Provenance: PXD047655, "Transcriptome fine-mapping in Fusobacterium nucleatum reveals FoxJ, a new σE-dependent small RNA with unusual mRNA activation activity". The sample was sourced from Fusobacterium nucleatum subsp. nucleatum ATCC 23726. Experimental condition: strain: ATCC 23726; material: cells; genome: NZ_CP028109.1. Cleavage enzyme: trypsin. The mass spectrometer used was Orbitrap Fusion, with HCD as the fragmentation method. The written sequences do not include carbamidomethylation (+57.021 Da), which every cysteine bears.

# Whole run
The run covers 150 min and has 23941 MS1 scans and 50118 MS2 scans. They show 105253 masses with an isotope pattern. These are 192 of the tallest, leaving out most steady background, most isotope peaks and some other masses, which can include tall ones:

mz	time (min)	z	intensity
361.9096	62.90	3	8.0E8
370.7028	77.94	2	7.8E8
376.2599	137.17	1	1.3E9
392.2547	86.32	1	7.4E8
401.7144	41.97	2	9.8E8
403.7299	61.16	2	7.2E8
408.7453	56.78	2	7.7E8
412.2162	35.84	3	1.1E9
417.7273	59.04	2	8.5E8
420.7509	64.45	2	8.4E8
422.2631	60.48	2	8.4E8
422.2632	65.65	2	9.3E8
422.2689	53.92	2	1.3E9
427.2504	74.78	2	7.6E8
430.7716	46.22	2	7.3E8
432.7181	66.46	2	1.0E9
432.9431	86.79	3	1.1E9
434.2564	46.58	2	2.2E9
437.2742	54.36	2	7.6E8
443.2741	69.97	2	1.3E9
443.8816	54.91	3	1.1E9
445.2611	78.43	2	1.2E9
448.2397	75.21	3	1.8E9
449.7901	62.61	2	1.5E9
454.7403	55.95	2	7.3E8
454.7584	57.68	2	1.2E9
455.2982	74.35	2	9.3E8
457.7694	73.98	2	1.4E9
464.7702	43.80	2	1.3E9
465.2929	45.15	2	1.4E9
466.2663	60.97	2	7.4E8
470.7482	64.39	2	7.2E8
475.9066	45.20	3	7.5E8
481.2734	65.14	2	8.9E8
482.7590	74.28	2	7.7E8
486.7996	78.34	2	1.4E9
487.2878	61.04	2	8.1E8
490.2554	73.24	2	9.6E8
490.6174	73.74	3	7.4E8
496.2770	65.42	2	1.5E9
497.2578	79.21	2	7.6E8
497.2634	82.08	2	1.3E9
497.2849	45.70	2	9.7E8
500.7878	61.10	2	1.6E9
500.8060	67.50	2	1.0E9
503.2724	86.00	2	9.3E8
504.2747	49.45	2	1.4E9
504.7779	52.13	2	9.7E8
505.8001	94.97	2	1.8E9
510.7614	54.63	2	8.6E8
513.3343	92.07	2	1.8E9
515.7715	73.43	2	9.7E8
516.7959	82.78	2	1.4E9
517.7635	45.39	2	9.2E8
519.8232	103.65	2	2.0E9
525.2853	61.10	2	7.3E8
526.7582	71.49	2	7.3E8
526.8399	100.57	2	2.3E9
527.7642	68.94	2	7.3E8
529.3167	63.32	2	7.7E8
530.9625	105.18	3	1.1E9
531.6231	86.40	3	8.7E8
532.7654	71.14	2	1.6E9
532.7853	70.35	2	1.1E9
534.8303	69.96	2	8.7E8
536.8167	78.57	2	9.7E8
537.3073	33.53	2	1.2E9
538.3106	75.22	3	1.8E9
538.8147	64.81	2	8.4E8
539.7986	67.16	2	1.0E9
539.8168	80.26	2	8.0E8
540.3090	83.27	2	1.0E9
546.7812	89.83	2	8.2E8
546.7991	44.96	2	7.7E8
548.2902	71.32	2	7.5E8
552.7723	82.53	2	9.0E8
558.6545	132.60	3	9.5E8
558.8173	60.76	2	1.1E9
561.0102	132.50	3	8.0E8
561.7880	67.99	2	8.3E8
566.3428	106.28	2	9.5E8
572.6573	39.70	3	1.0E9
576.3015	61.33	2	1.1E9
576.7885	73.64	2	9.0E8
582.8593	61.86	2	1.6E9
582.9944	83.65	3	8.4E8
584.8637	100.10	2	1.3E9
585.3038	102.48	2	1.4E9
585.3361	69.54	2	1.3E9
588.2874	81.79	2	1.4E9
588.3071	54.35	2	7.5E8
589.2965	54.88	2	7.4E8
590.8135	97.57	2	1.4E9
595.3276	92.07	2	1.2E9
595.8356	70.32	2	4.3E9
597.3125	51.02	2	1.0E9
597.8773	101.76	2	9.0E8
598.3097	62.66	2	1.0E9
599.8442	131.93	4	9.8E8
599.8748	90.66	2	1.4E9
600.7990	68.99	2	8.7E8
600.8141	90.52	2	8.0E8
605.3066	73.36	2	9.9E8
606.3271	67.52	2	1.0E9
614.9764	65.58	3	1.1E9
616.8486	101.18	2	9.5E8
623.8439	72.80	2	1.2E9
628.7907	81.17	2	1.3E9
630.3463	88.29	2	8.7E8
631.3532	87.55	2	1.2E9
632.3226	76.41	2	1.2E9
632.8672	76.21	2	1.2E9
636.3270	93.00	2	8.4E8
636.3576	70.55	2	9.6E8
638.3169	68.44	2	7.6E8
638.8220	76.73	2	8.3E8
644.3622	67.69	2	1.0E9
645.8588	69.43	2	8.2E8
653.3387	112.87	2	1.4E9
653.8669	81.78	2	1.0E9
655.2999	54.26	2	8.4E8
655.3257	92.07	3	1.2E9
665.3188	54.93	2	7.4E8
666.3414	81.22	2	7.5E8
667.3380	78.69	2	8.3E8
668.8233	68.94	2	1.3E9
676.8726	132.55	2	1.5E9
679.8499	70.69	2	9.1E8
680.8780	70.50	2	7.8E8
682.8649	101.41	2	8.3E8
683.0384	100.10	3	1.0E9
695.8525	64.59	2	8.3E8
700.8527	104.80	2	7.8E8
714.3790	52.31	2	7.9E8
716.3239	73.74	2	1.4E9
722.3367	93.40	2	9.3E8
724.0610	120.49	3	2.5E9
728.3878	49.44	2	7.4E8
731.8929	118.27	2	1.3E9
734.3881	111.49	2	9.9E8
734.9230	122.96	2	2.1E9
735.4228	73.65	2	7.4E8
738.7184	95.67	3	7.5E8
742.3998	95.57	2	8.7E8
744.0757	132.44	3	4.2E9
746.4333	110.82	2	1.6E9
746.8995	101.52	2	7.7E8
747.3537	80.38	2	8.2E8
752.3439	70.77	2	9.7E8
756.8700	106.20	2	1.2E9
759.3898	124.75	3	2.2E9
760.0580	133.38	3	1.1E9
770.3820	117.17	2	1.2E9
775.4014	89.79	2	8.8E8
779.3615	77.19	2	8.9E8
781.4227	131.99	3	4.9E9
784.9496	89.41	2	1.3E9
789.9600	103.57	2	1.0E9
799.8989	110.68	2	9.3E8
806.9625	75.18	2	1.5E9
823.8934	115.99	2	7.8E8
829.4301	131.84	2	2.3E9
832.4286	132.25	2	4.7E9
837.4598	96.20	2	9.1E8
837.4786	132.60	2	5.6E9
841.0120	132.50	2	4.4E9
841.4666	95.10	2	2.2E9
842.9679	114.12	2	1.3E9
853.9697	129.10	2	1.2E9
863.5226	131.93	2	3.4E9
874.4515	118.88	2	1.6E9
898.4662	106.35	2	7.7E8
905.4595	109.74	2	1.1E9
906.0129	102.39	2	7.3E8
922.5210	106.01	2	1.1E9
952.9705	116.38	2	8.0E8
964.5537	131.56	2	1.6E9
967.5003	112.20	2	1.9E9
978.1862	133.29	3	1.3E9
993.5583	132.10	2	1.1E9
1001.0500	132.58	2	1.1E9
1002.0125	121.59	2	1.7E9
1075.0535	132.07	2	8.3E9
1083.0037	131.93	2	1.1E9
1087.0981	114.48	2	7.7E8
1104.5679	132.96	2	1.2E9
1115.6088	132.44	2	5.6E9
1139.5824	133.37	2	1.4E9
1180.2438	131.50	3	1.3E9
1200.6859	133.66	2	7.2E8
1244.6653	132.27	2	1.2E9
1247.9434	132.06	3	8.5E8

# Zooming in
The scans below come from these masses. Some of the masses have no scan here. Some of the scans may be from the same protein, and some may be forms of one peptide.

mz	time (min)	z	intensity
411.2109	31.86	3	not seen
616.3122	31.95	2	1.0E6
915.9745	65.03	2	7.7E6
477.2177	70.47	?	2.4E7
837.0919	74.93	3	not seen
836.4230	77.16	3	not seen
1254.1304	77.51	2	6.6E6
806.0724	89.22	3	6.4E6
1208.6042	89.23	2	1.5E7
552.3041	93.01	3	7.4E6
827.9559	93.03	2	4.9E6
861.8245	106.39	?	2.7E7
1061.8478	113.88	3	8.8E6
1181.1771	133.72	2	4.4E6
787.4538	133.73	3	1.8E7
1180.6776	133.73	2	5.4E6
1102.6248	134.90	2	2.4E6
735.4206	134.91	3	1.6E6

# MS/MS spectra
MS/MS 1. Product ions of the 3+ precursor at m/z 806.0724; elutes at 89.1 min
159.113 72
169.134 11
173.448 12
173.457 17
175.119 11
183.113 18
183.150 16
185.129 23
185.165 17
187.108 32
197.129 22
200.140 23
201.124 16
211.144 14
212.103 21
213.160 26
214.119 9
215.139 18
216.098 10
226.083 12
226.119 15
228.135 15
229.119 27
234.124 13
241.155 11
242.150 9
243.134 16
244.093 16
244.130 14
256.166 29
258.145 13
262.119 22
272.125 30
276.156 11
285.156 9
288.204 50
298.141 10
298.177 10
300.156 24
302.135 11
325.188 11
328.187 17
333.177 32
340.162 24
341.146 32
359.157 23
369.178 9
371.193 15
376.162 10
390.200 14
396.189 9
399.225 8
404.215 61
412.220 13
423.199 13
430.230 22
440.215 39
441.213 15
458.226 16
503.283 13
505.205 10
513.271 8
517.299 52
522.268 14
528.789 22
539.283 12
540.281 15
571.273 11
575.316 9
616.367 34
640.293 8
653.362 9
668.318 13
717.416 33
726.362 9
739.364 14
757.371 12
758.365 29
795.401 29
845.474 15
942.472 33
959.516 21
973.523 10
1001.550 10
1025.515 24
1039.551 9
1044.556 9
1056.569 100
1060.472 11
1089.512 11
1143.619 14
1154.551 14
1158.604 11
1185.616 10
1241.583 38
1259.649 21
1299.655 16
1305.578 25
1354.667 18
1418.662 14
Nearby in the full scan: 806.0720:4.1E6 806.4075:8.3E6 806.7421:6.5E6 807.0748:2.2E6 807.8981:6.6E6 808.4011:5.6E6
Peaks accounted for:
m/z 276.156: y2 +EK
m/z 333.177: y3 +G
m/z 404.215: y4 +A
m/z 517.299: y5 +I
m/z 616.367: y6 +V
m/z 717.416: y7 +T
m/z 845.474: y8 +Q
m/z 959.516: y9 +N
m/z 1056.569: y10 +P
m/z 528.789: y10(2+)
m/z 1185.616: y11 +E
m/z 1299.655: y12 +N
m/z 187.108: b2 +SV
m/z 302.135: b3 +D
m/z 359.157: b4 +G
m/z 458.226: b5 +V
m/z 757.371: b8 +VEA
m/z 258.145: y2-H2O
m/z 1039.551: y10-NH3
m/z 341.146: b4-H2O
m/z 440.215: b5-H2O
m/z 539.283: b6-H2O
m/z 739.364: b8-H2O
m/z 159.113: a2
m/z 430.230: a5
m/z 242.150: int IAG
m/z 256.166: int GVV
m/z 272.125: int VDG
m/z 285.156: int AVN
m/z 300.156: int VEA
m/z 328.187: int VVE
m/z 340.162: int PNQ
m/z 371.193: int VDGV
m/z 376.162: int NFN
m/z 399.225: int VVEA
m/z 441.213: int PNQT
m/z 505.205: int NFNE
m/z 540.281: int PNQTV
m/z 653.362: int PNQTVI
Proposed peptide: SVDGVVEAVNFNEPNQTVIAGEK - very high

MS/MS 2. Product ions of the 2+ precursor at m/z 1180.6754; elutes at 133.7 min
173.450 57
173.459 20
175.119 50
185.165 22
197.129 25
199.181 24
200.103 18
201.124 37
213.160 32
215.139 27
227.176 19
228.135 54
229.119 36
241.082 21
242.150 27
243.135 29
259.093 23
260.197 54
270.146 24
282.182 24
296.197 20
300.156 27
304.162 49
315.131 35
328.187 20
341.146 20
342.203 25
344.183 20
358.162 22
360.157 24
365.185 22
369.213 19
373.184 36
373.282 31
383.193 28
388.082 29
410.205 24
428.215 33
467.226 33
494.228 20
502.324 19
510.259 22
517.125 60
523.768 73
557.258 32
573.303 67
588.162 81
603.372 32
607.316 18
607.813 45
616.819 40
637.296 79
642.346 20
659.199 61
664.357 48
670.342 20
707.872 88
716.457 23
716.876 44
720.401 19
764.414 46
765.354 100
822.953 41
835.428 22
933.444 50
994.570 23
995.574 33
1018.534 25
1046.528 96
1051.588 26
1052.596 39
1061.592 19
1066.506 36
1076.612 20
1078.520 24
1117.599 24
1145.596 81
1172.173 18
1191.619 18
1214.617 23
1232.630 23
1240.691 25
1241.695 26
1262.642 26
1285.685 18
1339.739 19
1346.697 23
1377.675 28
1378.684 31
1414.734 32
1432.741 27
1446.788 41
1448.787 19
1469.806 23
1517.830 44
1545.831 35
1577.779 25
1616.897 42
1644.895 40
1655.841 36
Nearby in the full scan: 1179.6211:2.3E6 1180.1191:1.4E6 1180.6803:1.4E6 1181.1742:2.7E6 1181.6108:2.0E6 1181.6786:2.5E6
Peaks accounted for:
m/z 260.197: y2 +LK
m/z 373.282: y3 +L
m/z 502.324: y4 +E
m/z 603.372: y5 +T
m/z 716.457: y6 +L
m/z 373.184: b3 +RTD
m/z 637.296: b5 +YT
m/z 765.354: b6 +Q
m/z 933.444: b8 +PA
m/z 1046.528: b9 +I
m/z 1145.596: b10 +V
m/z 573.303: b10(2+)
m/z 1232.630: b11 +S
m/z 616.819: b11(2+)
m/z 1432.741: b13 +LS
m/z 716.876: b13(2+)
m/z 1545.831: b14 +L
m/z 1644.895: b15 +V
m/z 822.953: b15(2+)
m/z 1214.617: b11-H2O
m/z 607.813: b11-H2O(2+)
m/z 664.357: b12-H2O(2+)
m/z 1414.734: b13-H2O
m/z 707.872: b13-H2O(2+)
m/z 764.414: b14-H2O(2+)
m/z 1018.534: a9
m/z 1117.599: a10
m/z 1517.830: a14
m/z 1616.897: a15
m/z 1172.173: prec-NH3(2+)
m/z 282.182: int PAI
m/z 344.183: int LTE
Proposed peptide: RTDYTQPAIVSLSLVLTELLK - very high

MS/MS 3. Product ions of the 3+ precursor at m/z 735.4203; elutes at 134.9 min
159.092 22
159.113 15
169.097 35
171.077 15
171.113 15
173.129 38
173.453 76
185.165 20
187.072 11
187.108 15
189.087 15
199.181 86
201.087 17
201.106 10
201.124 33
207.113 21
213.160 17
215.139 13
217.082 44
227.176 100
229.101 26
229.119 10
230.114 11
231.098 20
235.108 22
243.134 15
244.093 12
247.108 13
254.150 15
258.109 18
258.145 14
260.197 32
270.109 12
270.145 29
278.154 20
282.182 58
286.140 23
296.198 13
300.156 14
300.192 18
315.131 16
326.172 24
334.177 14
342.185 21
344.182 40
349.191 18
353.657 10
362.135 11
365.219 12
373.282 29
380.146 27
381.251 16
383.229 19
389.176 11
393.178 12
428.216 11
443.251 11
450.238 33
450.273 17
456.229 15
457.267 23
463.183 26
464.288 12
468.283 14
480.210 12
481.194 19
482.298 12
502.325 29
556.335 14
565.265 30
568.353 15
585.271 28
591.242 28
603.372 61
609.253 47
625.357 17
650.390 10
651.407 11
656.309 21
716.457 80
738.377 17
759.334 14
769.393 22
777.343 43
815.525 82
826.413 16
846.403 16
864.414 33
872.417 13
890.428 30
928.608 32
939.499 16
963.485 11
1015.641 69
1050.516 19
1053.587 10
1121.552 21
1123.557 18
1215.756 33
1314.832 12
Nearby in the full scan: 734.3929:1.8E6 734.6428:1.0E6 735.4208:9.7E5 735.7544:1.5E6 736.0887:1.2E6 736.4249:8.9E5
Relative to scan 2, the neutral mass is about 156.10 Da lighter. The peaks in common include scan 2's y2, y3, y4, y5 and y6. Moved by the same mass: that scan's b3 to 217.082 (b2 here), b5 to 481.194 (b4 here), b6 to 609.253 (b5 here), b8 to 777.343 (b7 here), b9 to 890.428 (b8 here).
Peaks accounted for:
m/z 260.197: y2 +LK
m/z 373.282: y3 +L
m/z 502.325: y4 +E
m/z 603.372: y5 +T
m/z 716.457: y6 +L
m/z 815.525: y7 +V
m/z 928.608: y8 +L
m/z 1015.641: y9 +S
m/z 1215.756: y11 +SL
m/z 1314.832: y12 +V
m/z 217.082: b2 +TD
m/z 380.146: b3 +Y
m/z 481.194: b4 +T
m/z 609.253: b5 +Q
m/z 777.343: b7 +PA
m/z 890.428: b8 +I
m/z 362.135: b3-H2O
m/z 463.183: b4-H2O
m/z 591.242: b5-H2O
m/z 759.334: b7-H2O
m/z 872.417: b8-H2O
m/z 189.087: a2
m/z 282.182: int PAI
m/z 300.192: int IVS
m/z 326.172: int LTE-H2O
m/z 344.182: int LTE
m/z 381.251: int PAIV
m/z 393.178: int YTQ
m/z 443.251: int VLTE
m/z 457.267: int LTEL
m/z 468.283: int PAIVS
Proposed peptide: TDYTQPAIVSLSLVLTELLK - very high
Likely co-fragmented peptide: ILIPMINEAIGIYAEGIASVEGIDTAMK (4+), giving b2 227.176, y2 278.154, y3 349.191, y4 450.238, y5 565.265, b5 568.353, y8 864.414, y9 963.485, y10 1050.516, y11 1121.552

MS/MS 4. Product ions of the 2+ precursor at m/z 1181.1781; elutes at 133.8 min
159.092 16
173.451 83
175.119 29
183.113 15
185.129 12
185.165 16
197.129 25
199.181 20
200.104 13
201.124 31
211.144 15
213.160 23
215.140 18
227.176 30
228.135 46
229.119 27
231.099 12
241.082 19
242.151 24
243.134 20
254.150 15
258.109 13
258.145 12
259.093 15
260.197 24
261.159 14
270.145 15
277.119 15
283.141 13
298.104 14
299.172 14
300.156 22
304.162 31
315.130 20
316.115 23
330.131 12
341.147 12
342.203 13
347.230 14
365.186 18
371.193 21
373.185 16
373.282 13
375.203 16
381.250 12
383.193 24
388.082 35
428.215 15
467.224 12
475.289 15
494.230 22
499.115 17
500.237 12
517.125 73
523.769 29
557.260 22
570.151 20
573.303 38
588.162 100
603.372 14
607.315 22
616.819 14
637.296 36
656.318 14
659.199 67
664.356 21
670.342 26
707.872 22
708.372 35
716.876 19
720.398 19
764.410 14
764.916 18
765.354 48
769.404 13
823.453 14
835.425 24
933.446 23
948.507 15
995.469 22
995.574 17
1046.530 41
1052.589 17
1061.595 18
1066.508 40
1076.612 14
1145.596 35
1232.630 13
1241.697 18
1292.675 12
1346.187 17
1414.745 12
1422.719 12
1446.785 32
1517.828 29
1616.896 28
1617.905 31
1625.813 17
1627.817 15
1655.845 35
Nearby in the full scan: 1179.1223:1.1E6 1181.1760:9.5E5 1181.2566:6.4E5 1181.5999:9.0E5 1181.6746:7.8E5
Peaks accounted for:
m/z 260.197: y2 +LK
m/z 373.282: y3 +L
m/z 603.372: y5 +TE
m/z 373.185: b3 +RTD
m/z 637.296: b5 +YT
m/z 765.354: b6 +Q
m/z 933.446: b8 +PA
m/z 1046.530: b9 +I
m/z 1145.596: b10 +V
m/z 573.303: b10(2+)
m/z 1232.630: b11 +S
m/z 616.819: b11(2+)
m/z 716.876: b13(2+) +LS
m/z 664.356: b12-H2O(2+)
m/z 1414.745: b13-H2O
m/z 707.872: b13-H2O(2+)
m/z 764.410: b14-H2O(2+)
m/z 708.372: b13-H2O(2+) 13C
m/z 764.916: b14-H2O(2+) 13C
Proposed peptide: RTDYTQPAIVSLSLVLTELLK via the M+1 peak - very high

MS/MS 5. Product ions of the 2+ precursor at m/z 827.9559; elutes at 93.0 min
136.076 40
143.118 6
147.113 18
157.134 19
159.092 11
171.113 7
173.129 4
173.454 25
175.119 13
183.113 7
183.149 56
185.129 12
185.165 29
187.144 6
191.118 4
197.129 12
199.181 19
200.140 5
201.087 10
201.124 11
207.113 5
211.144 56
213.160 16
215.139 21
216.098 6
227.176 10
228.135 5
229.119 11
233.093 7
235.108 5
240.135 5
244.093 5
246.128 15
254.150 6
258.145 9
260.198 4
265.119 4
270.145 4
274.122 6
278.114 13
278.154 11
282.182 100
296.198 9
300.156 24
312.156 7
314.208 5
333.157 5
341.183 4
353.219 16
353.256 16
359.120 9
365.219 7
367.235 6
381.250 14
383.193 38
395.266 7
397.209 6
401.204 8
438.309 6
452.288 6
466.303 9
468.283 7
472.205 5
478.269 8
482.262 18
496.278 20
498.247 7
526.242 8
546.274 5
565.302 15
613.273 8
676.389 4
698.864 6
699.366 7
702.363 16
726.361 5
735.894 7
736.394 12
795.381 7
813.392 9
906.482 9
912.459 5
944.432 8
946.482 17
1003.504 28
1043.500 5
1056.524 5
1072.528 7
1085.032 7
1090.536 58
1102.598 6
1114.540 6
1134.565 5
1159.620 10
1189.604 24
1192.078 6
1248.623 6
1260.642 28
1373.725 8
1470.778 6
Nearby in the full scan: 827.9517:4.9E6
Peaks accounted for:
m/z 147.113: y1 +K
m/z 278.154: y2 +M
m/z 478.269: y4 +SL
m/z 565.302: y5 +S
m/z 702.363: y6 +H
m/z 946.482: y8 +PF
m/z 1003.504: y9 +G
m/z 1090.536: y10 +S
m/z 1189.604: y11 +V
m/z 1260.642: y12 +A
m/z 1373.725: y13 +L
m/z 1470.778: y14 +P
m/z 735.894: y14(2+)
m/z 185.129: b2 +AL
m/z 282.182: b3 +P
m/z 395.266: b4 +L
m/z 466.303: b5 +A
m/z 1072.528: y10-H2O
m/z 1159.620: b12-H2O
m/z 157.134: a2
m/z 438.309: a5
m/z 240.135: int AVS-H2O
m/z 258.145: int AVS
m/z 341.183: int VSGP
m/z 381.250: int PLAV
m/z 468.283: int PLAVS
m/z 736.394: y14(2+) 13C
Proposed peptide: ALPLAVSGPFHSSLMK - moderate / AIPLAVSGPFHSSLMK - very low
Leucine and isoleucine cannot be told apart here.

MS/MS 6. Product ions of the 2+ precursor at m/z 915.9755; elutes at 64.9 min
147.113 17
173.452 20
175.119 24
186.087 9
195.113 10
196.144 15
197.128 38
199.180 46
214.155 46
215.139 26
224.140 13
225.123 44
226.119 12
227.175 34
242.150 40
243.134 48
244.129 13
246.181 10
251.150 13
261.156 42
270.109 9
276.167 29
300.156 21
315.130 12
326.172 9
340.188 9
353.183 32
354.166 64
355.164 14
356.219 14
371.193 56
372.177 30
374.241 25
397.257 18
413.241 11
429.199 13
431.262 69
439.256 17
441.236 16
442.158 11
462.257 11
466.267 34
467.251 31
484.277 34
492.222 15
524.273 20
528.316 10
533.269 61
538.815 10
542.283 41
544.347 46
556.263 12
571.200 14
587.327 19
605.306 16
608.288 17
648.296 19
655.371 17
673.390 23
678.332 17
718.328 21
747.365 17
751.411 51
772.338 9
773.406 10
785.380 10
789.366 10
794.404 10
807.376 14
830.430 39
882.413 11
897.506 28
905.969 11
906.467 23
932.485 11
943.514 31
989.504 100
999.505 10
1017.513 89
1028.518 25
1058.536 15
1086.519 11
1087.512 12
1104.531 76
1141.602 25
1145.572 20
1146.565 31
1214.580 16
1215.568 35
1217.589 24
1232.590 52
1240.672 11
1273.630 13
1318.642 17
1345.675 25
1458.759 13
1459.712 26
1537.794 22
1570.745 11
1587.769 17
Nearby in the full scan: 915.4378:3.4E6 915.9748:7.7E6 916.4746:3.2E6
Peaks accounted for:
m/z 147.113: y1 +K
m/z 246.181: y2 +V
m/z 462.257: y4 +SE
m/z 678.332: y6 +TD
m/z 807.376: y7 +E
m/z 1017.513: y9 +PL
m/z 1146.565: y10 +E
m/z 1217.589: y11 +A
m/z 1318.642: y12 +T
m/z 227.175: b2 +II
m/z 789.366: y7-H2O
m/z 999.505: y9-H2O
m/z 199.180: a2
Proposed peptide: IIANTTAEPLETDSEVK - high
Likely co-fragmented peptide: QIELIENGGKVDQETR (2+), giving y1 175.119, b2 242.150, y2 276.167, b3 371.193, b4 484.277, y4 533.269, y5 648.296, y6 747.365, y8 932.485, y9 989.504, y11 1232.590, y12 1345.675, y13 1458.759

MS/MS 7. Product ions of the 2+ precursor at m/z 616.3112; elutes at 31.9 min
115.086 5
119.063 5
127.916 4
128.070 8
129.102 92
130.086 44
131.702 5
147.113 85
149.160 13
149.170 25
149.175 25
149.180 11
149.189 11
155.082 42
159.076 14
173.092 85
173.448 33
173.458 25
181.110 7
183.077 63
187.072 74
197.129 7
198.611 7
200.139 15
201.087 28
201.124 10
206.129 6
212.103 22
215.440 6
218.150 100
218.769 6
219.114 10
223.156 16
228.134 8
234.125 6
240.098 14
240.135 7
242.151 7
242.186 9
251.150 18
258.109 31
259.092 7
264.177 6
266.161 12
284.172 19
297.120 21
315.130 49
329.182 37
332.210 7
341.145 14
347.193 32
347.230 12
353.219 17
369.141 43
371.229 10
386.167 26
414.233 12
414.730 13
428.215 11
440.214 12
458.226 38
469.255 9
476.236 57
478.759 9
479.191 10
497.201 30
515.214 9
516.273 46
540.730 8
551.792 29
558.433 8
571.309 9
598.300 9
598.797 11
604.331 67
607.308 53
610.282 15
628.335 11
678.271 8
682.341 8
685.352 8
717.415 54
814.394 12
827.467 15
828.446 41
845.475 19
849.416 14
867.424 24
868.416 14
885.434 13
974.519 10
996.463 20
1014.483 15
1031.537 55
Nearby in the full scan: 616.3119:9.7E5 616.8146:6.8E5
Peaks accounted for:
m/z 147.113: y1 +K
m/z 218.150: y2 +A
m/z 347.193: y3 +E
m/z 476.236: y4 +E
m/z 604.331: y5 +K
m/z 717.415: y6 +L
m/z 845.475: y7 +Q
m/z 974.519: y8 +E
m/z 1031.537: y9 +G
m/z 516.273: y9(2+)
m/z 551.792: y10(2+) +A
m/z 201.087: b2 +EA
m/z 258.109: b3 +G
m/z 515.214: b5 +EQ
m/z 885.434: b8 +LKE
m/z 1014.483: b9 +E
m/z 129.102: y1-H2O
m/z 130.086: y1-NH3
m/z 200.139: y2-H2O
m/z 201.124: y2-NH3
m/z 329.182: y3-H2O
m/z 458.226: y4-H2O
m/z 827.467: y7-H2O
m/z 828.446: y7-NH3
m/z 414.233: y7-H2O(2+)
m/z 414.730: y7-NH3(2+)
m/z 478.759: y8-H2O(2+)
m/z 183.077: b2-H2O
m/z 240.098: b3-H2O
m/z 369.141: b4-H2O
m/z 497.201: b5-H2O
m/z 610.282: b6-H2O
m/z 867.424: b8-H2O
m/z 996.463: b9-H2O
m/z 173.092: a2
m/z 607.308: prec-H2O(2+)
m/z 159.076: int GE-CO
m/z 187.072: int GE
m/z 242.151: int QL
m/z 242.186: int LK
m/z 259.092: int EE
m/z 297.120: int GEQ-H2O
m/z 315.130: int GEQ
m/z 353.219: int LKE-H2O
m/z 371.229: int LKE
m/z 386.167: int AGEQ
m/z 428.215: int GEQL
Proposed peptide: EAGEQLKEEAK - very high

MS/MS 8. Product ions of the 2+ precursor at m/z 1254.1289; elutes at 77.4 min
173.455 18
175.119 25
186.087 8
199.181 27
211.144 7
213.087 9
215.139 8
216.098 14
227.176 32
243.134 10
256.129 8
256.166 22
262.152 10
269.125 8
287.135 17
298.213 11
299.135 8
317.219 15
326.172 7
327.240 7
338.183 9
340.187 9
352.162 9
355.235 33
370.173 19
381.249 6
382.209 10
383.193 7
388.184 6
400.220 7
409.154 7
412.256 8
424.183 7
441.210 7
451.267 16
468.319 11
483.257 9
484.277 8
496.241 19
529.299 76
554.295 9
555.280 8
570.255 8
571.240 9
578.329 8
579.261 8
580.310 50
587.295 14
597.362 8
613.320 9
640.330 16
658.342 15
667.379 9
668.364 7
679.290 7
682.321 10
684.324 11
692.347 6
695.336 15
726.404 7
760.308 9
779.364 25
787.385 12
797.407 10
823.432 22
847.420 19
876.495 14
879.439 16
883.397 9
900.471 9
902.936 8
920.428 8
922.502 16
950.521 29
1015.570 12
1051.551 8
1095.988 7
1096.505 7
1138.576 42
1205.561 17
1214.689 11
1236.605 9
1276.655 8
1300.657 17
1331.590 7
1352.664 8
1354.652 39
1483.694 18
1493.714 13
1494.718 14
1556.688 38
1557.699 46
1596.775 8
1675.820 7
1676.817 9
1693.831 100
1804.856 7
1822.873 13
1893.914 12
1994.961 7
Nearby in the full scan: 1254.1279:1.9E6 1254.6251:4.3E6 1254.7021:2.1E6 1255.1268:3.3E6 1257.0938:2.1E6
Relative to scan 6, this peptide measures about 676.31 Da heavier. Shared peaks include that scan's b2. Shifted by that mass: scan 6's y1 to 823.432 (y6 here), y2 to 922.502 (y7 here), y4 to 1138.576 (y9 here), y6 to 1354.652 (y11 here), y7 to 1483.694 (y12 here).
Peaks accounted for:
m/z 175.119: y1 +R
m/z 338.183: y2 +Y
m/z 451.267: y3 +I
m/z 580.310: y4 +E
m/z 695.336: y5 +D
m/z 823.432: y6 +K
m/z 922.502: y7 +V
m/z 1051.551: y8 +E
m/z 1138.576: y9 +S
m/z 1354.652: y11 +TD
m/z 1483.694: y12 +E
m/z 1596.775: y13 +L
m/z 1693.831: y14 +P
m/z 847.420: y14(2+)
m/z 1822.873: y15 +E
m/z 1893.914: y16 +A
m/z 1994.961: y17 +T
m/z 227.176: b2 +II
m/z 298.213: b3 +A
m/z 412.256: b4 +N
m/z 1675.820: y14-H2O
m/z 1676.817: y14-NH3
m/z 1804.856: y15-H2O
m/z 902.936: y15-H2O(2+)
m/z 667.379: b7-H2O
m/z 668.364: b7-NH3
m/z 797.407: b8-NH3
m/z 1352.664: b13-NH3
m/z 199.181: a2
m/z 269.125: int ANT-H2O
m/z 287.135: int ANT
m/z 340.187: int EPL
m/z 388.184: int ANTT
m/z 400.220: int IANT
Proposed peptide: IIANTTAEPLETDSEVKDEIYR - very high

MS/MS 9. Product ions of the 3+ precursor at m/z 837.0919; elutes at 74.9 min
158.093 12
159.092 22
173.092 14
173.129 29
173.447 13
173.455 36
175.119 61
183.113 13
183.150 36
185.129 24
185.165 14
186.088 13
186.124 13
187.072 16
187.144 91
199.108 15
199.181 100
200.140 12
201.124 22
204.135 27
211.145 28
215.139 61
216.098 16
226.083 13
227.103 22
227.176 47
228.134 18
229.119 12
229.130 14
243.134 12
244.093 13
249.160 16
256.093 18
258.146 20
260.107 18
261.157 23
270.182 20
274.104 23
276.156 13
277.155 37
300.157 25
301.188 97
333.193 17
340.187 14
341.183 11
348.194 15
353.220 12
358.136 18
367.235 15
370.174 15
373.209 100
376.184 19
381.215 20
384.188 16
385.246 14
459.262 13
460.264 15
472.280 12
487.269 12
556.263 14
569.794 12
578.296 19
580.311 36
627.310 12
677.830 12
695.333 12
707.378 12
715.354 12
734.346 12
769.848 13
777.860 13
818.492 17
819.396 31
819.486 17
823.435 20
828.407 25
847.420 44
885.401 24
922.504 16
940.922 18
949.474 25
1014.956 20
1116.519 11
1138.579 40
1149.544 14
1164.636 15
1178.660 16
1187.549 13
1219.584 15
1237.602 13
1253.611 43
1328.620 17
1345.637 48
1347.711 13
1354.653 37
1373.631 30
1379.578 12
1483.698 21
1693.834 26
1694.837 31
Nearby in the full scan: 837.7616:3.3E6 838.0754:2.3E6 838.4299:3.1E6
Peaks accounted for:
m/z 175.119: y1 +R
m/z 580.311: y4 +EIY
m/z 695.333: y5 +D
m/z 823.435: y6 +K
m/z 922.504: y7 +V
m/z 1138.579: y9 +SE
m/z 569.794: y9(2+)
m/z 1253.611: y10 +D
m/z 627.310: y10(2+)
m/z 1354.653: y11 +T
m/z 677.830: y11(2+)
m/z 1483.698: y12 +E
m/z 158.093: y1-NH3
m/z 381.215: b4-NH3
m/z 185.165: a2
Proposed peptide: IVANTTAELLETDSEVKDEIYR - high

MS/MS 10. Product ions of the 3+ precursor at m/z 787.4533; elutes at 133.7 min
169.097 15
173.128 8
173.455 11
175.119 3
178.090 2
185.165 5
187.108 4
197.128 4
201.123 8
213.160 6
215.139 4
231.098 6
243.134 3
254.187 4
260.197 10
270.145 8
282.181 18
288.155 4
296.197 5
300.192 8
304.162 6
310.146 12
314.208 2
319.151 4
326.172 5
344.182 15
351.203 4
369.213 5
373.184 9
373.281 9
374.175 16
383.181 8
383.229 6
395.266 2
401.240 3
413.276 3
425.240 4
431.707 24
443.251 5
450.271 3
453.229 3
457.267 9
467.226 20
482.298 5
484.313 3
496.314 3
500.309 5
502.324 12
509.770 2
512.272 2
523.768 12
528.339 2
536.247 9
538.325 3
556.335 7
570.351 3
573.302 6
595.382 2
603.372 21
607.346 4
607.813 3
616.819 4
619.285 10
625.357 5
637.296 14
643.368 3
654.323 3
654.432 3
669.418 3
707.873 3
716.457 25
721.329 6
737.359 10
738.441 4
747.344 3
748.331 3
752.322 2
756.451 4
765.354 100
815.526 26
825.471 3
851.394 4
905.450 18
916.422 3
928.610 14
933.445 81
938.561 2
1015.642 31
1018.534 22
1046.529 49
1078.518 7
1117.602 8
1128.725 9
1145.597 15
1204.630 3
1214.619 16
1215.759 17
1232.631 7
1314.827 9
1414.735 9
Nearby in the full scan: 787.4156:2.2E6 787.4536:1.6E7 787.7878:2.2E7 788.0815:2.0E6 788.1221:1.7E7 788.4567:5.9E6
The same neutral mass as scan 2, at another charge and at about the same time. The peaks in common include scan 2's b10(2+), b11, b11(2+), y2, y3, y4, y5 and y6.
Peaks accounted for:
m/z 260.197: y2 +LK
m/z 373.281: y3 +L
m/z 502.324: y4 +E
m/z 603.372: y5 +T
m/z 716.457: y6 +L
m/z 815.526: y7 +V
m/z 928.610: y8 +L
m/z 1015.642: y9 +S
m/z 1128.725: y10 +L
m/z 1215.759: y11 +S
m/z 1314.827: y12 +V
m/z 373.184: b3 +RTD
m/z 536.247: b4 +Y
m/z 637.296: b5 +T
m/z 319.151: b5(2+)
m/z 765.354: b6 +Q
m/z 383.181: b6(2+)
m/z 431.707: b7(2+) +P
m/z 933.445: b8 +A
m/z 467.226: b8(2+)
m/z 1046.529: b9 +I
m/z 523.768: b9(2+)
m/z 1145.597: b10 +V
m/z 573.302: b10(2+)
m/z 1232.631: b11 +S
m/z 616.819: b11(2+)
m/z 484.313: y4-H2O
m/z 178.090: b3-H2O(2+)
m/z 619.285: b5-H2O
m/z 310.146: b5-H2O(2+)
m/z 747.344: b6-H2O
m/z 748.331: b6-NH3
m/z 374.175: b6-H2O(2+)
m/z 916.422: b8-NH3
m/z 1214.619: b11-H2O
m/z 607.813: b11-H2O(2+)
m/z 1414.735: b13-H2O
m/z 707.873: b13-H2O(2+)
m/z 737.359: a6
m/z 905.450: a8
m/z 1018.534: a9
m/z 1117.602: a10
m/z 1204.630: a11
m/z 169.097: int PA
m/z 173.128: int SL-CO
m/z 185.165: int IV-CO
m/z 187.108: int VS
m/z 197.128: int LT-H2O
m/z 201.123: int SL
m/z 213.160: int IV
m/z 215.139: int LT
m/z 231.098: int TE
m/z 243.134: int EL
m/z 270.145: int SLS-H2O
m/z 282.181: int PAI
m/z 288.155: int SLS
m/z 296.197: int LSL-H2O
m/z 300.192: int IVS
m/z 314.208: int LSL
m/z 326.172: int LTE-H2O
m/z 344.182: int LTE
m/z 401.240: int SLSL
m/z 413.276: int IVSL
m/z 443.251: int VLTE
m/z 457.267: int LTEL
Proposed peptide: RTDYTQPAIVSLSLVLTELLK - very high

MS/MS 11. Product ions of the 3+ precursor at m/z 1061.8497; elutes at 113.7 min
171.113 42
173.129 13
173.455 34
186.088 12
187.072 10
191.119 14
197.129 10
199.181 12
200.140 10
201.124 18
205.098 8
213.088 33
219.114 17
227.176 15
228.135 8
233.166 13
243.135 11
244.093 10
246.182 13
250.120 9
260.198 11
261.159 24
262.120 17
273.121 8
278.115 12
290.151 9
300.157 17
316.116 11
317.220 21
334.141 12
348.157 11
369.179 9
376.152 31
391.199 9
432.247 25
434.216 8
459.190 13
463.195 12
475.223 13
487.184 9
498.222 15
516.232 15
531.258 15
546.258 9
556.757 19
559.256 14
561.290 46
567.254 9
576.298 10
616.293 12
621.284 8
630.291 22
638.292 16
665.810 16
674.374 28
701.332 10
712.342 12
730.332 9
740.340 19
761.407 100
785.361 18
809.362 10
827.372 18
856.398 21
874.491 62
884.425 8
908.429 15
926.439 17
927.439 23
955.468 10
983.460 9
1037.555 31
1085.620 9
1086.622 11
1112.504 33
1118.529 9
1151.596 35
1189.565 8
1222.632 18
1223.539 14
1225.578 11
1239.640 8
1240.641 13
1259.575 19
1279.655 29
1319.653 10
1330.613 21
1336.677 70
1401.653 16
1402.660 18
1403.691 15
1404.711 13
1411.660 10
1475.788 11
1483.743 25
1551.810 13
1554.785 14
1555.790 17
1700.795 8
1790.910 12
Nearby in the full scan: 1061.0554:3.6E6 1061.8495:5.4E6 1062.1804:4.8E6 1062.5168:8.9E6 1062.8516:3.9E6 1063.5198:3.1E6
Peaks accounted for:
m/z 246.182: y2 +VK
m/z 317.220: y3 +A
m/z 432.247: y4 +D
m/z 561.290: y5 +E
m/z 674.374: y6 +I
m/z 761.407: y7 +S
m/z 874.491: y8 +L
m/z 1037.555: y9 +Y
m/z 1151.596: y10 +N
m/z 576.298: y10(2+)
m/z 1222.632: y11 +A
m/z 1279.655: y12 +G
m/z 1336.677: y13 +G
m/z 1483.743: y14 +F
m/z 1554.785: y15 +A
m/z 171.113: b2 +GI
m/z 300.157: b3 +E
m/z 1225.578: b12
m/z 1411.660: b14 +GE
m/z 1700.795: b17 +FAA
m/z 1319.653: y13-NH3
m/z 884.425: b9-H2O
m/z 186.088: int GGA
m/z 228.135: int VAG
m/z 262.120: int FGG
m/z 290.151: int FAA
m/z 316.116: int EDA
m/z 334.141: int GEF
m/z 348.157: int EFA
m/z 376.152: int PDY
m/z 391.199: int NYL
m/z 475.223: int PDYV
m/z 546.258: int PDYVA
m/z 1555.790: y15 13C
Proposed peptide: GIEPDYVAGHSVGEFAAFGGANYLSIEDAVK - very high

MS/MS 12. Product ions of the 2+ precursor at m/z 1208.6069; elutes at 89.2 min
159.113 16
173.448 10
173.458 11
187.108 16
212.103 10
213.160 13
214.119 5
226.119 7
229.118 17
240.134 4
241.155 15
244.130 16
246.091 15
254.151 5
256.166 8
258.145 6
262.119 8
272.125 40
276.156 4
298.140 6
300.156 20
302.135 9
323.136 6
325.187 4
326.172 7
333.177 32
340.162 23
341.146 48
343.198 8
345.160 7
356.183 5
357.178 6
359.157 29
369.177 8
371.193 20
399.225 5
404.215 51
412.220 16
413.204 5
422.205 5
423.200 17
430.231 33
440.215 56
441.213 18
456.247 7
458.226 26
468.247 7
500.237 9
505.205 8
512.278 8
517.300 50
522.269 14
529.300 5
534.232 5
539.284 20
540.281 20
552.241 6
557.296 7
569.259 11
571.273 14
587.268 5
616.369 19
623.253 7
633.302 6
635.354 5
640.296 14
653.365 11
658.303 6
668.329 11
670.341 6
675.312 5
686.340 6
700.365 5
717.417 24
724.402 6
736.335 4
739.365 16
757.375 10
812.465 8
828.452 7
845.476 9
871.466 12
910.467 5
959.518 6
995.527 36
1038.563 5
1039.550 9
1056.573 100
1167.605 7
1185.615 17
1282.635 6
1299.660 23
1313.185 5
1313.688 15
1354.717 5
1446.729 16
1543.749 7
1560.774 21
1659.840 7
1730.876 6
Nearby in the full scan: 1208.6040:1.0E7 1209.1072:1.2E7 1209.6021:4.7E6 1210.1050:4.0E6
Same neutral mass as scan 1, in a different charge state and at about the same time. The peaks in common include that scan's y5, y6, y7, y8, y9, y10, y11 and y12.
Peaks accounted for:
m/z 276.156: y2 +EK
m/z 333.177: y3 +G
m/z 404.215: y4 +A
m/z 517.300: y5 +I
m/z 616.369: y6 +V
m/z 717.417: y7 +T
m/z 845.476: y8 +Q
m/z 959.518: y9 +N
m/z 1056.573: y10 +P
m/z 1185.615: y11 +E
m/z 1299.660: y12 +N
m/z 1446.729: y13 +F
m/z 1560.774: y14 +N
m/z 1659.840: y15 +V
m/z 1730.876: y16 +A
m/z 187.108: b2 +SV
m/z 302.135: b3 +D
m/z 359.157: b4 +G
m/z 458.226: b5 +V
m/z 557.296: b6 +V
m/z 686.340: b7 +E
m/z 757.375: b8 +A
m/z 258.145: y2-H2O
m/z 828.452: y8-NH3
m/z 1038.563: y10-H2O
m/z 1039.550: y10-NH3
m/z 1167.605: y11-H2O
m/z 1282.635: y12-NH3
m/z 1543.749: y14-NH3
m/z 341.146: b4-H2O
m/z 440.215: b5-H2O
m/z 539.284: b6-H2O
m/z 668.329: b7-H2O
m/z 739.365: b8-H2O
m/z 159.113: a2
m/z 430.231: a5
m/z 529.300: a6
m/z 212.103: int PN
m/z 213.160: int VI
m/z 214.119: int VN
m/z 229.118: int VE
m/z 256.166: int GVV
m/z 262.119: int NF
m/z 272.125: int VDG
m/z 300.156: int VEA
m/z 340.162: int PNQ
m/z 371.193: int VDGV
m/z 399.225: int VVEA
m/z 441.213: int PNQT
m/z 505.205: int NFNE
m/z 540.281: int PNQTV
m/z 653.365: int PNQTVI
Proposed peptide: SVDGVVEAVNFNEPNQTVIAGEK - very high

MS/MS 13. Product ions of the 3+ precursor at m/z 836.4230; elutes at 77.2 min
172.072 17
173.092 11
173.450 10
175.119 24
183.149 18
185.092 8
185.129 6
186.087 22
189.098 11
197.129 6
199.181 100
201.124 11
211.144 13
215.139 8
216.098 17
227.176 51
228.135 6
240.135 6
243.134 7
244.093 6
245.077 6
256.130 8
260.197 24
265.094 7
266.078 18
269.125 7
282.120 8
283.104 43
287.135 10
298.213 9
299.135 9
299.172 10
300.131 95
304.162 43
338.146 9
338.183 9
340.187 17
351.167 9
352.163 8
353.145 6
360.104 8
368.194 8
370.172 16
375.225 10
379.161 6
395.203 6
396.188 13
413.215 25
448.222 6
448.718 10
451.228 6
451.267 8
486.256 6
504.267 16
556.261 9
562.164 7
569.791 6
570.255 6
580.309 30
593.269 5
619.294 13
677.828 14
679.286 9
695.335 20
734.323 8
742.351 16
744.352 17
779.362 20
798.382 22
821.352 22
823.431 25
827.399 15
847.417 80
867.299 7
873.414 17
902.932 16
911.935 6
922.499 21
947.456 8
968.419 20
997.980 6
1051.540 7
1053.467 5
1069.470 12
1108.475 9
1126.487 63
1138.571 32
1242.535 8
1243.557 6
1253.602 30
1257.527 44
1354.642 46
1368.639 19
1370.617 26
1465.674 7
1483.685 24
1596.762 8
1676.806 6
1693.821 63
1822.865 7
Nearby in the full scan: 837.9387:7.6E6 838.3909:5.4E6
The same neutral mass as scan 8, at another charge and at about the same time. Shared peaks include that scan's y8, y9, y11, y12, y13, y14, y14(2+) and y15.
Peaks accounted for:
m/z 175.119: y1 +R
m/z 338.183: y2 +Y
m/z 451.267: y3 +I
m/z 580.309: y4 +E
m/z 695.335: y5 +D
m/z 823.431: y6 +K
m/z 922.499: y7 +V
m/z 1051.540: y8 +E
m/z 1138.571: y9 +S
m/z 569.791: y9(2+)
m/z 1253.602: y10 +D
m/z 1354.642: y11 +T
m/z 677.828: y11(2+)
m/z 1483.685: y12 +E
m/z 742.351: y12(2+)
m/z 1596.762: y13 +L
m/z 1693.821: y14 +P
m/z 847.417: y14(2+)
m/z 1822.865: y15 +E
m/z 911.935: y15(2+)
m/z 947.456: y16(2+) +A
m/z 997.980: y17(2+) +T
m/z 227.176: b2 +II
m/z 298.213: b3 +A
m/z 1465.674: y12-H2O
m/z 1676.806: y14-NH3
m/z 902.932: y15-H2O(2+)
m/z 199.181: a2
m/z 269.125: int ANT-H2O
m/z 287.135: int ANT
m/z 299.172: int IAN
m/z 340.187: int EPL
m/z 486.256: int KDEI
m/z 556.261: int PLETD
Proposed peptide: IIANTTAEPLETDSEVKDEIYR - very high
Likely co-fragmented peptide: NGQLMGTFSDDEDLK (2+), giving b2 172.072, y2 260.197, b3 300.131, y3 375.225, b4 413.215, y4 504.267, y5 619.294, y6 734.323, y7 821.352, y8 968.419, y9 1069.470, y10 1126.487, y11 1257.527, y12 1370.617

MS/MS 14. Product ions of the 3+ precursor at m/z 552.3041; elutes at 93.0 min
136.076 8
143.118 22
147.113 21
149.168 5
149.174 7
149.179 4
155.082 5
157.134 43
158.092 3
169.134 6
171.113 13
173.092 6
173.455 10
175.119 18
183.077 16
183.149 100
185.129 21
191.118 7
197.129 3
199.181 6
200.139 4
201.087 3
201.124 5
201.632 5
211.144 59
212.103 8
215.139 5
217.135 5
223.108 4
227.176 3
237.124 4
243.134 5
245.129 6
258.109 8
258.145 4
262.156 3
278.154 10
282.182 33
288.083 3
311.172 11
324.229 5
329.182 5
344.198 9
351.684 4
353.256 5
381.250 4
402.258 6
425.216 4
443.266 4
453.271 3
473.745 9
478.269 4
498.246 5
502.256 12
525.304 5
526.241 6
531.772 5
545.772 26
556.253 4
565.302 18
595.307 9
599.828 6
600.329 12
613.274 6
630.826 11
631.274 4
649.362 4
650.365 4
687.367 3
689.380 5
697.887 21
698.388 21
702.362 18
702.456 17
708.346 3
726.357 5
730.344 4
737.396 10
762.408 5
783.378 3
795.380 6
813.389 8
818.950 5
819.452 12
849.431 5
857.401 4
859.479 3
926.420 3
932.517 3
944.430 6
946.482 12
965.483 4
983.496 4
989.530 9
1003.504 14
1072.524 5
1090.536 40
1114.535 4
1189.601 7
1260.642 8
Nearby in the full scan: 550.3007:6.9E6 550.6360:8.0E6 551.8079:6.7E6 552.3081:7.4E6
Peaks accounted for:
m/z 147.113: y1 +K
m/z 278.154: y2 +M
m/z 478.269: y4 +SL
m/z 565.302: y5 +S
m/z 702.362: y6 +H
m/z 351.684: y6(2+)
m/z 849.431: y7 +F
m/z 425.216: y7(2+)
m/z 946.482: y8 +P
m/z 473.745: y8(2+)
m/z 1003.504: y9 +G
m/z 502.256: y9(2+)
m/z 1090.536: y10 +S
m/z 545.772: y10(2+)
m/z 1189.601: y11 +V
m/z 595.307: y11(2+)
m/z 1260.642: y12 +A
m/z 630.826: y12(2+)
m/z 687.367: y13(2+) +L
m/z 185.129: b2 +AL
m/z 282.182: b3 +P
m/z 689.380: b14(2+)
m/z 1072.524: y10-H2O
m/z 157.134: a2
m/z 258.145: int AVS
m/z 324.229: int LPL
m/z 381.250: int PLAV
m/z 525.304: int PLAVSG
m/z 556.253: int PFHSS
Proposed peptide: ALPLAVSGPFHSSLMK - moderate / AIPLAVSGPFHSSLMK - very low
Leucine and isoleucine cannot be told apart here.

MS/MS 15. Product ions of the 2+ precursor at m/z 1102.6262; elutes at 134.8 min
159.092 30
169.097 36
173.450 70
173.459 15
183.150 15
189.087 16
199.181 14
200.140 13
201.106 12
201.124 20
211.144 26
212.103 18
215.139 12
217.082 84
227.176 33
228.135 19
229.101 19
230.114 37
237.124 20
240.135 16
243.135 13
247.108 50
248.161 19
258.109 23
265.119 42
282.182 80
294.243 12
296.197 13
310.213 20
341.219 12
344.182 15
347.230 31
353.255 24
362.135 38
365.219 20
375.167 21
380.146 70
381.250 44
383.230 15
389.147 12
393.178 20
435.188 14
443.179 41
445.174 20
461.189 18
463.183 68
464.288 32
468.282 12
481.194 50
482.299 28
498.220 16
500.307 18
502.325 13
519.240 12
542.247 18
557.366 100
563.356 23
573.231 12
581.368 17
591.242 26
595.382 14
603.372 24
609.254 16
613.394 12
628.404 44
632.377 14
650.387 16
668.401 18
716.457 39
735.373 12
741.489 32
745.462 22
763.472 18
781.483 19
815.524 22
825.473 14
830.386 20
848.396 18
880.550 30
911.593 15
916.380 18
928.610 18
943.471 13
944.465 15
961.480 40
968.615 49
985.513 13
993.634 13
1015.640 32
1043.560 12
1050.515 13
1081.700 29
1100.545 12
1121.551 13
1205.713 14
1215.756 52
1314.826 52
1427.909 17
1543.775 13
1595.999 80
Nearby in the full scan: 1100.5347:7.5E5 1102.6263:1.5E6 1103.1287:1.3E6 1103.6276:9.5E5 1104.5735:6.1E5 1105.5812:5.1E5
Same neutral mass as scan 3, at another charge and at about the same time. Recurring here: that scan's y4, y5, y6, y7, y8, y9, y11 and y12.
Peaks accounted for:
m/z 502.325: y4
m/z 603.372: y5 +T
m/z 716.457: y6 +L
m/z 815.524: y7 +V
m/z 928.610: y8 +L
m/z 1015.640: y9 +S
m/z 1215.756: y11 +SL
m/z 1314.826: y12 +V
m/z 1427.909: y13 +I
m/z 1595.999: y15 +PA
m/z 217.082: b2 +TD
m/z 380.146: b3 +Y
m/z 481.194: b4 +T
m/z 609.254: b5 +Q
m/z 362.135: b3-H2O
m/z 463.183: b4-H2O
m/z 591.242: b5-H2O
m/z 189.087: a2
m/z 282.182: int PAI
m/z 344.182: int LTE
m/z 375.167: int YTQ-H2O
m/z 381.250: int PAIV
m/z 393.178: int YTQ
m/z 468.282: int PAIVS
m/z 581.368: int PAIVSL
Proposed peptide: TDYTQPAIVSLSLVLTELLK - very high

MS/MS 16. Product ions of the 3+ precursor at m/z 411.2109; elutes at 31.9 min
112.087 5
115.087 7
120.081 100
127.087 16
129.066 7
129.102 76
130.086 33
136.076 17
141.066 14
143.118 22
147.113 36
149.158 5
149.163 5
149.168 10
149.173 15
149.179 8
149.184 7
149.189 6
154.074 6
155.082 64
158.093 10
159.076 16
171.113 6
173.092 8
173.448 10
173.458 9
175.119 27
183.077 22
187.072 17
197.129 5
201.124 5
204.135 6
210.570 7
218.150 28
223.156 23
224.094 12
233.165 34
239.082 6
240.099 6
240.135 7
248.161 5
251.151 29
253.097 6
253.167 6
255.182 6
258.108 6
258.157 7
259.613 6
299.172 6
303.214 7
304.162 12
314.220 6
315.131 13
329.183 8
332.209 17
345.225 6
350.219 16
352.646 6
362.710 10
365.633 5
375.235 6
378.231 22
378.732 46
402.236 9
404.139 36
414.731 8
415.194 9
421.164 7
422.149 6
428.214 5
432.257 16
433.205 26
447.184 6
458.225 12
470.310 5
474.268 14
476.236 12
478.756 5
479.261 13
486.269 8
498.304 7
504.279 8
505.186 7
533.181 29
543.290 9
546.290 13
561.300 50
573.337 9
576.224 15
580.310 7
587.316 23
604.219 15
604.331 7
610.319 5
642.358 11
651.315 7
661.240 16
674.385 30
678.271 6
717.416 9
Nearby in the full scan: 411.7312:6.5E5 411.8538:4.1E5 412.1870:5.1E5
Same neutral mass as scan 7, at another charge and at about the same time. Shared peaks include that scan's b3, y1, y2, y4, y5 and y6.
Peaks accounted for:
m/z 147.113: y1 +K
m/z 218.150: y2 +A
m/z 476.236: y4 +EE
m/z 604.331: y5 +K
m/z 717.416: y6 +L
m/z 258.108: b3 +EAG
m/z 129.102: y1-H2O
m/z 130.086: y1-NH3
m/z 201.124: y2-NH3
m/z 329.183: y3-H2O
m/z 458.225: y4-H2O
m/z 414.731: y7-NH3(2+)
m/z 478.756: y8-H2O(2+)
m/z 183.077: b2-H2O
m/z 240.099: b3-H2O
m/z 173.092: a2
Proposed peptide: EAGEQLKEEAK - high

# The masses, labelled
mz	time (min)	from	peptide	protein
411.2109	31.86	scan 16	EAGEQLKEEAK	fabD
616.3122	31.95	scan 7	EAGEQLKEEAK	fabD
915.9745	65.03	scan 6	IIANTTAEPLETDSEVK	fabD
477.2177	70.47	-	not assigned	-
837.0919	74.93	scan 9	IVANTTAELLETDSEVKDEIYR	a variant or close relative of fabD
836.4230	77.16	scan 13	IIANTTAEPLETDSEVKDEIYR	fabD
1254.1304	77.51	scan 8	IIANTTAEPLETDSEVKDEIYR	fabD
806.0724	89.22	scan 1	SVDGVVEAVNFNEPNQTVIAGEK	fabD
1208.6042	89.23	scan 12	SVDGVVEAVNFNEPNQTVIAGEK	fabD
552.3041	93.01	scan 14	ALPLAVSGPFHSSLMK (I or L uncertain)	fabD
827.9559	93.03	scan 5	ALPLAVSGPFHSSLMK (I or L uncertain)	fabD
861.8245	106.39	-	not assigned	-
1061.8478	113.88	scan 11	GIEPDYVAGHSVGEFAAFGGANYLSIEDAVK	fabD
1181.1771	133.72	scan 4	RTDYTQPAIVSLSLVLTELLK via the M+1 peak	fabD
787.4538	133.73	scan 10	RTDYTQPAIVSLSLVLTELLK	fabD
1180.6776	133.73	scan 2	RTDYTQPAIVSLSLVLTELLK	fabD
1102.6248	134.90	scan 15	TDYTQPAIVSLSLVLTELLK	fabD
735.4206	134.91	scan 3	TDYTQPAIVSLSLVLTELLK	fabD

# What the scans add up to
- Scans 1, 2, 3, 4, 5, 6, 7, 8, 9, 10, 11, 12, 13, 14, 15 and 16: 9 peptides of Malonyl CoA-acyl carrier protein transacylase (fabD, D5RC76) or of its close relatives.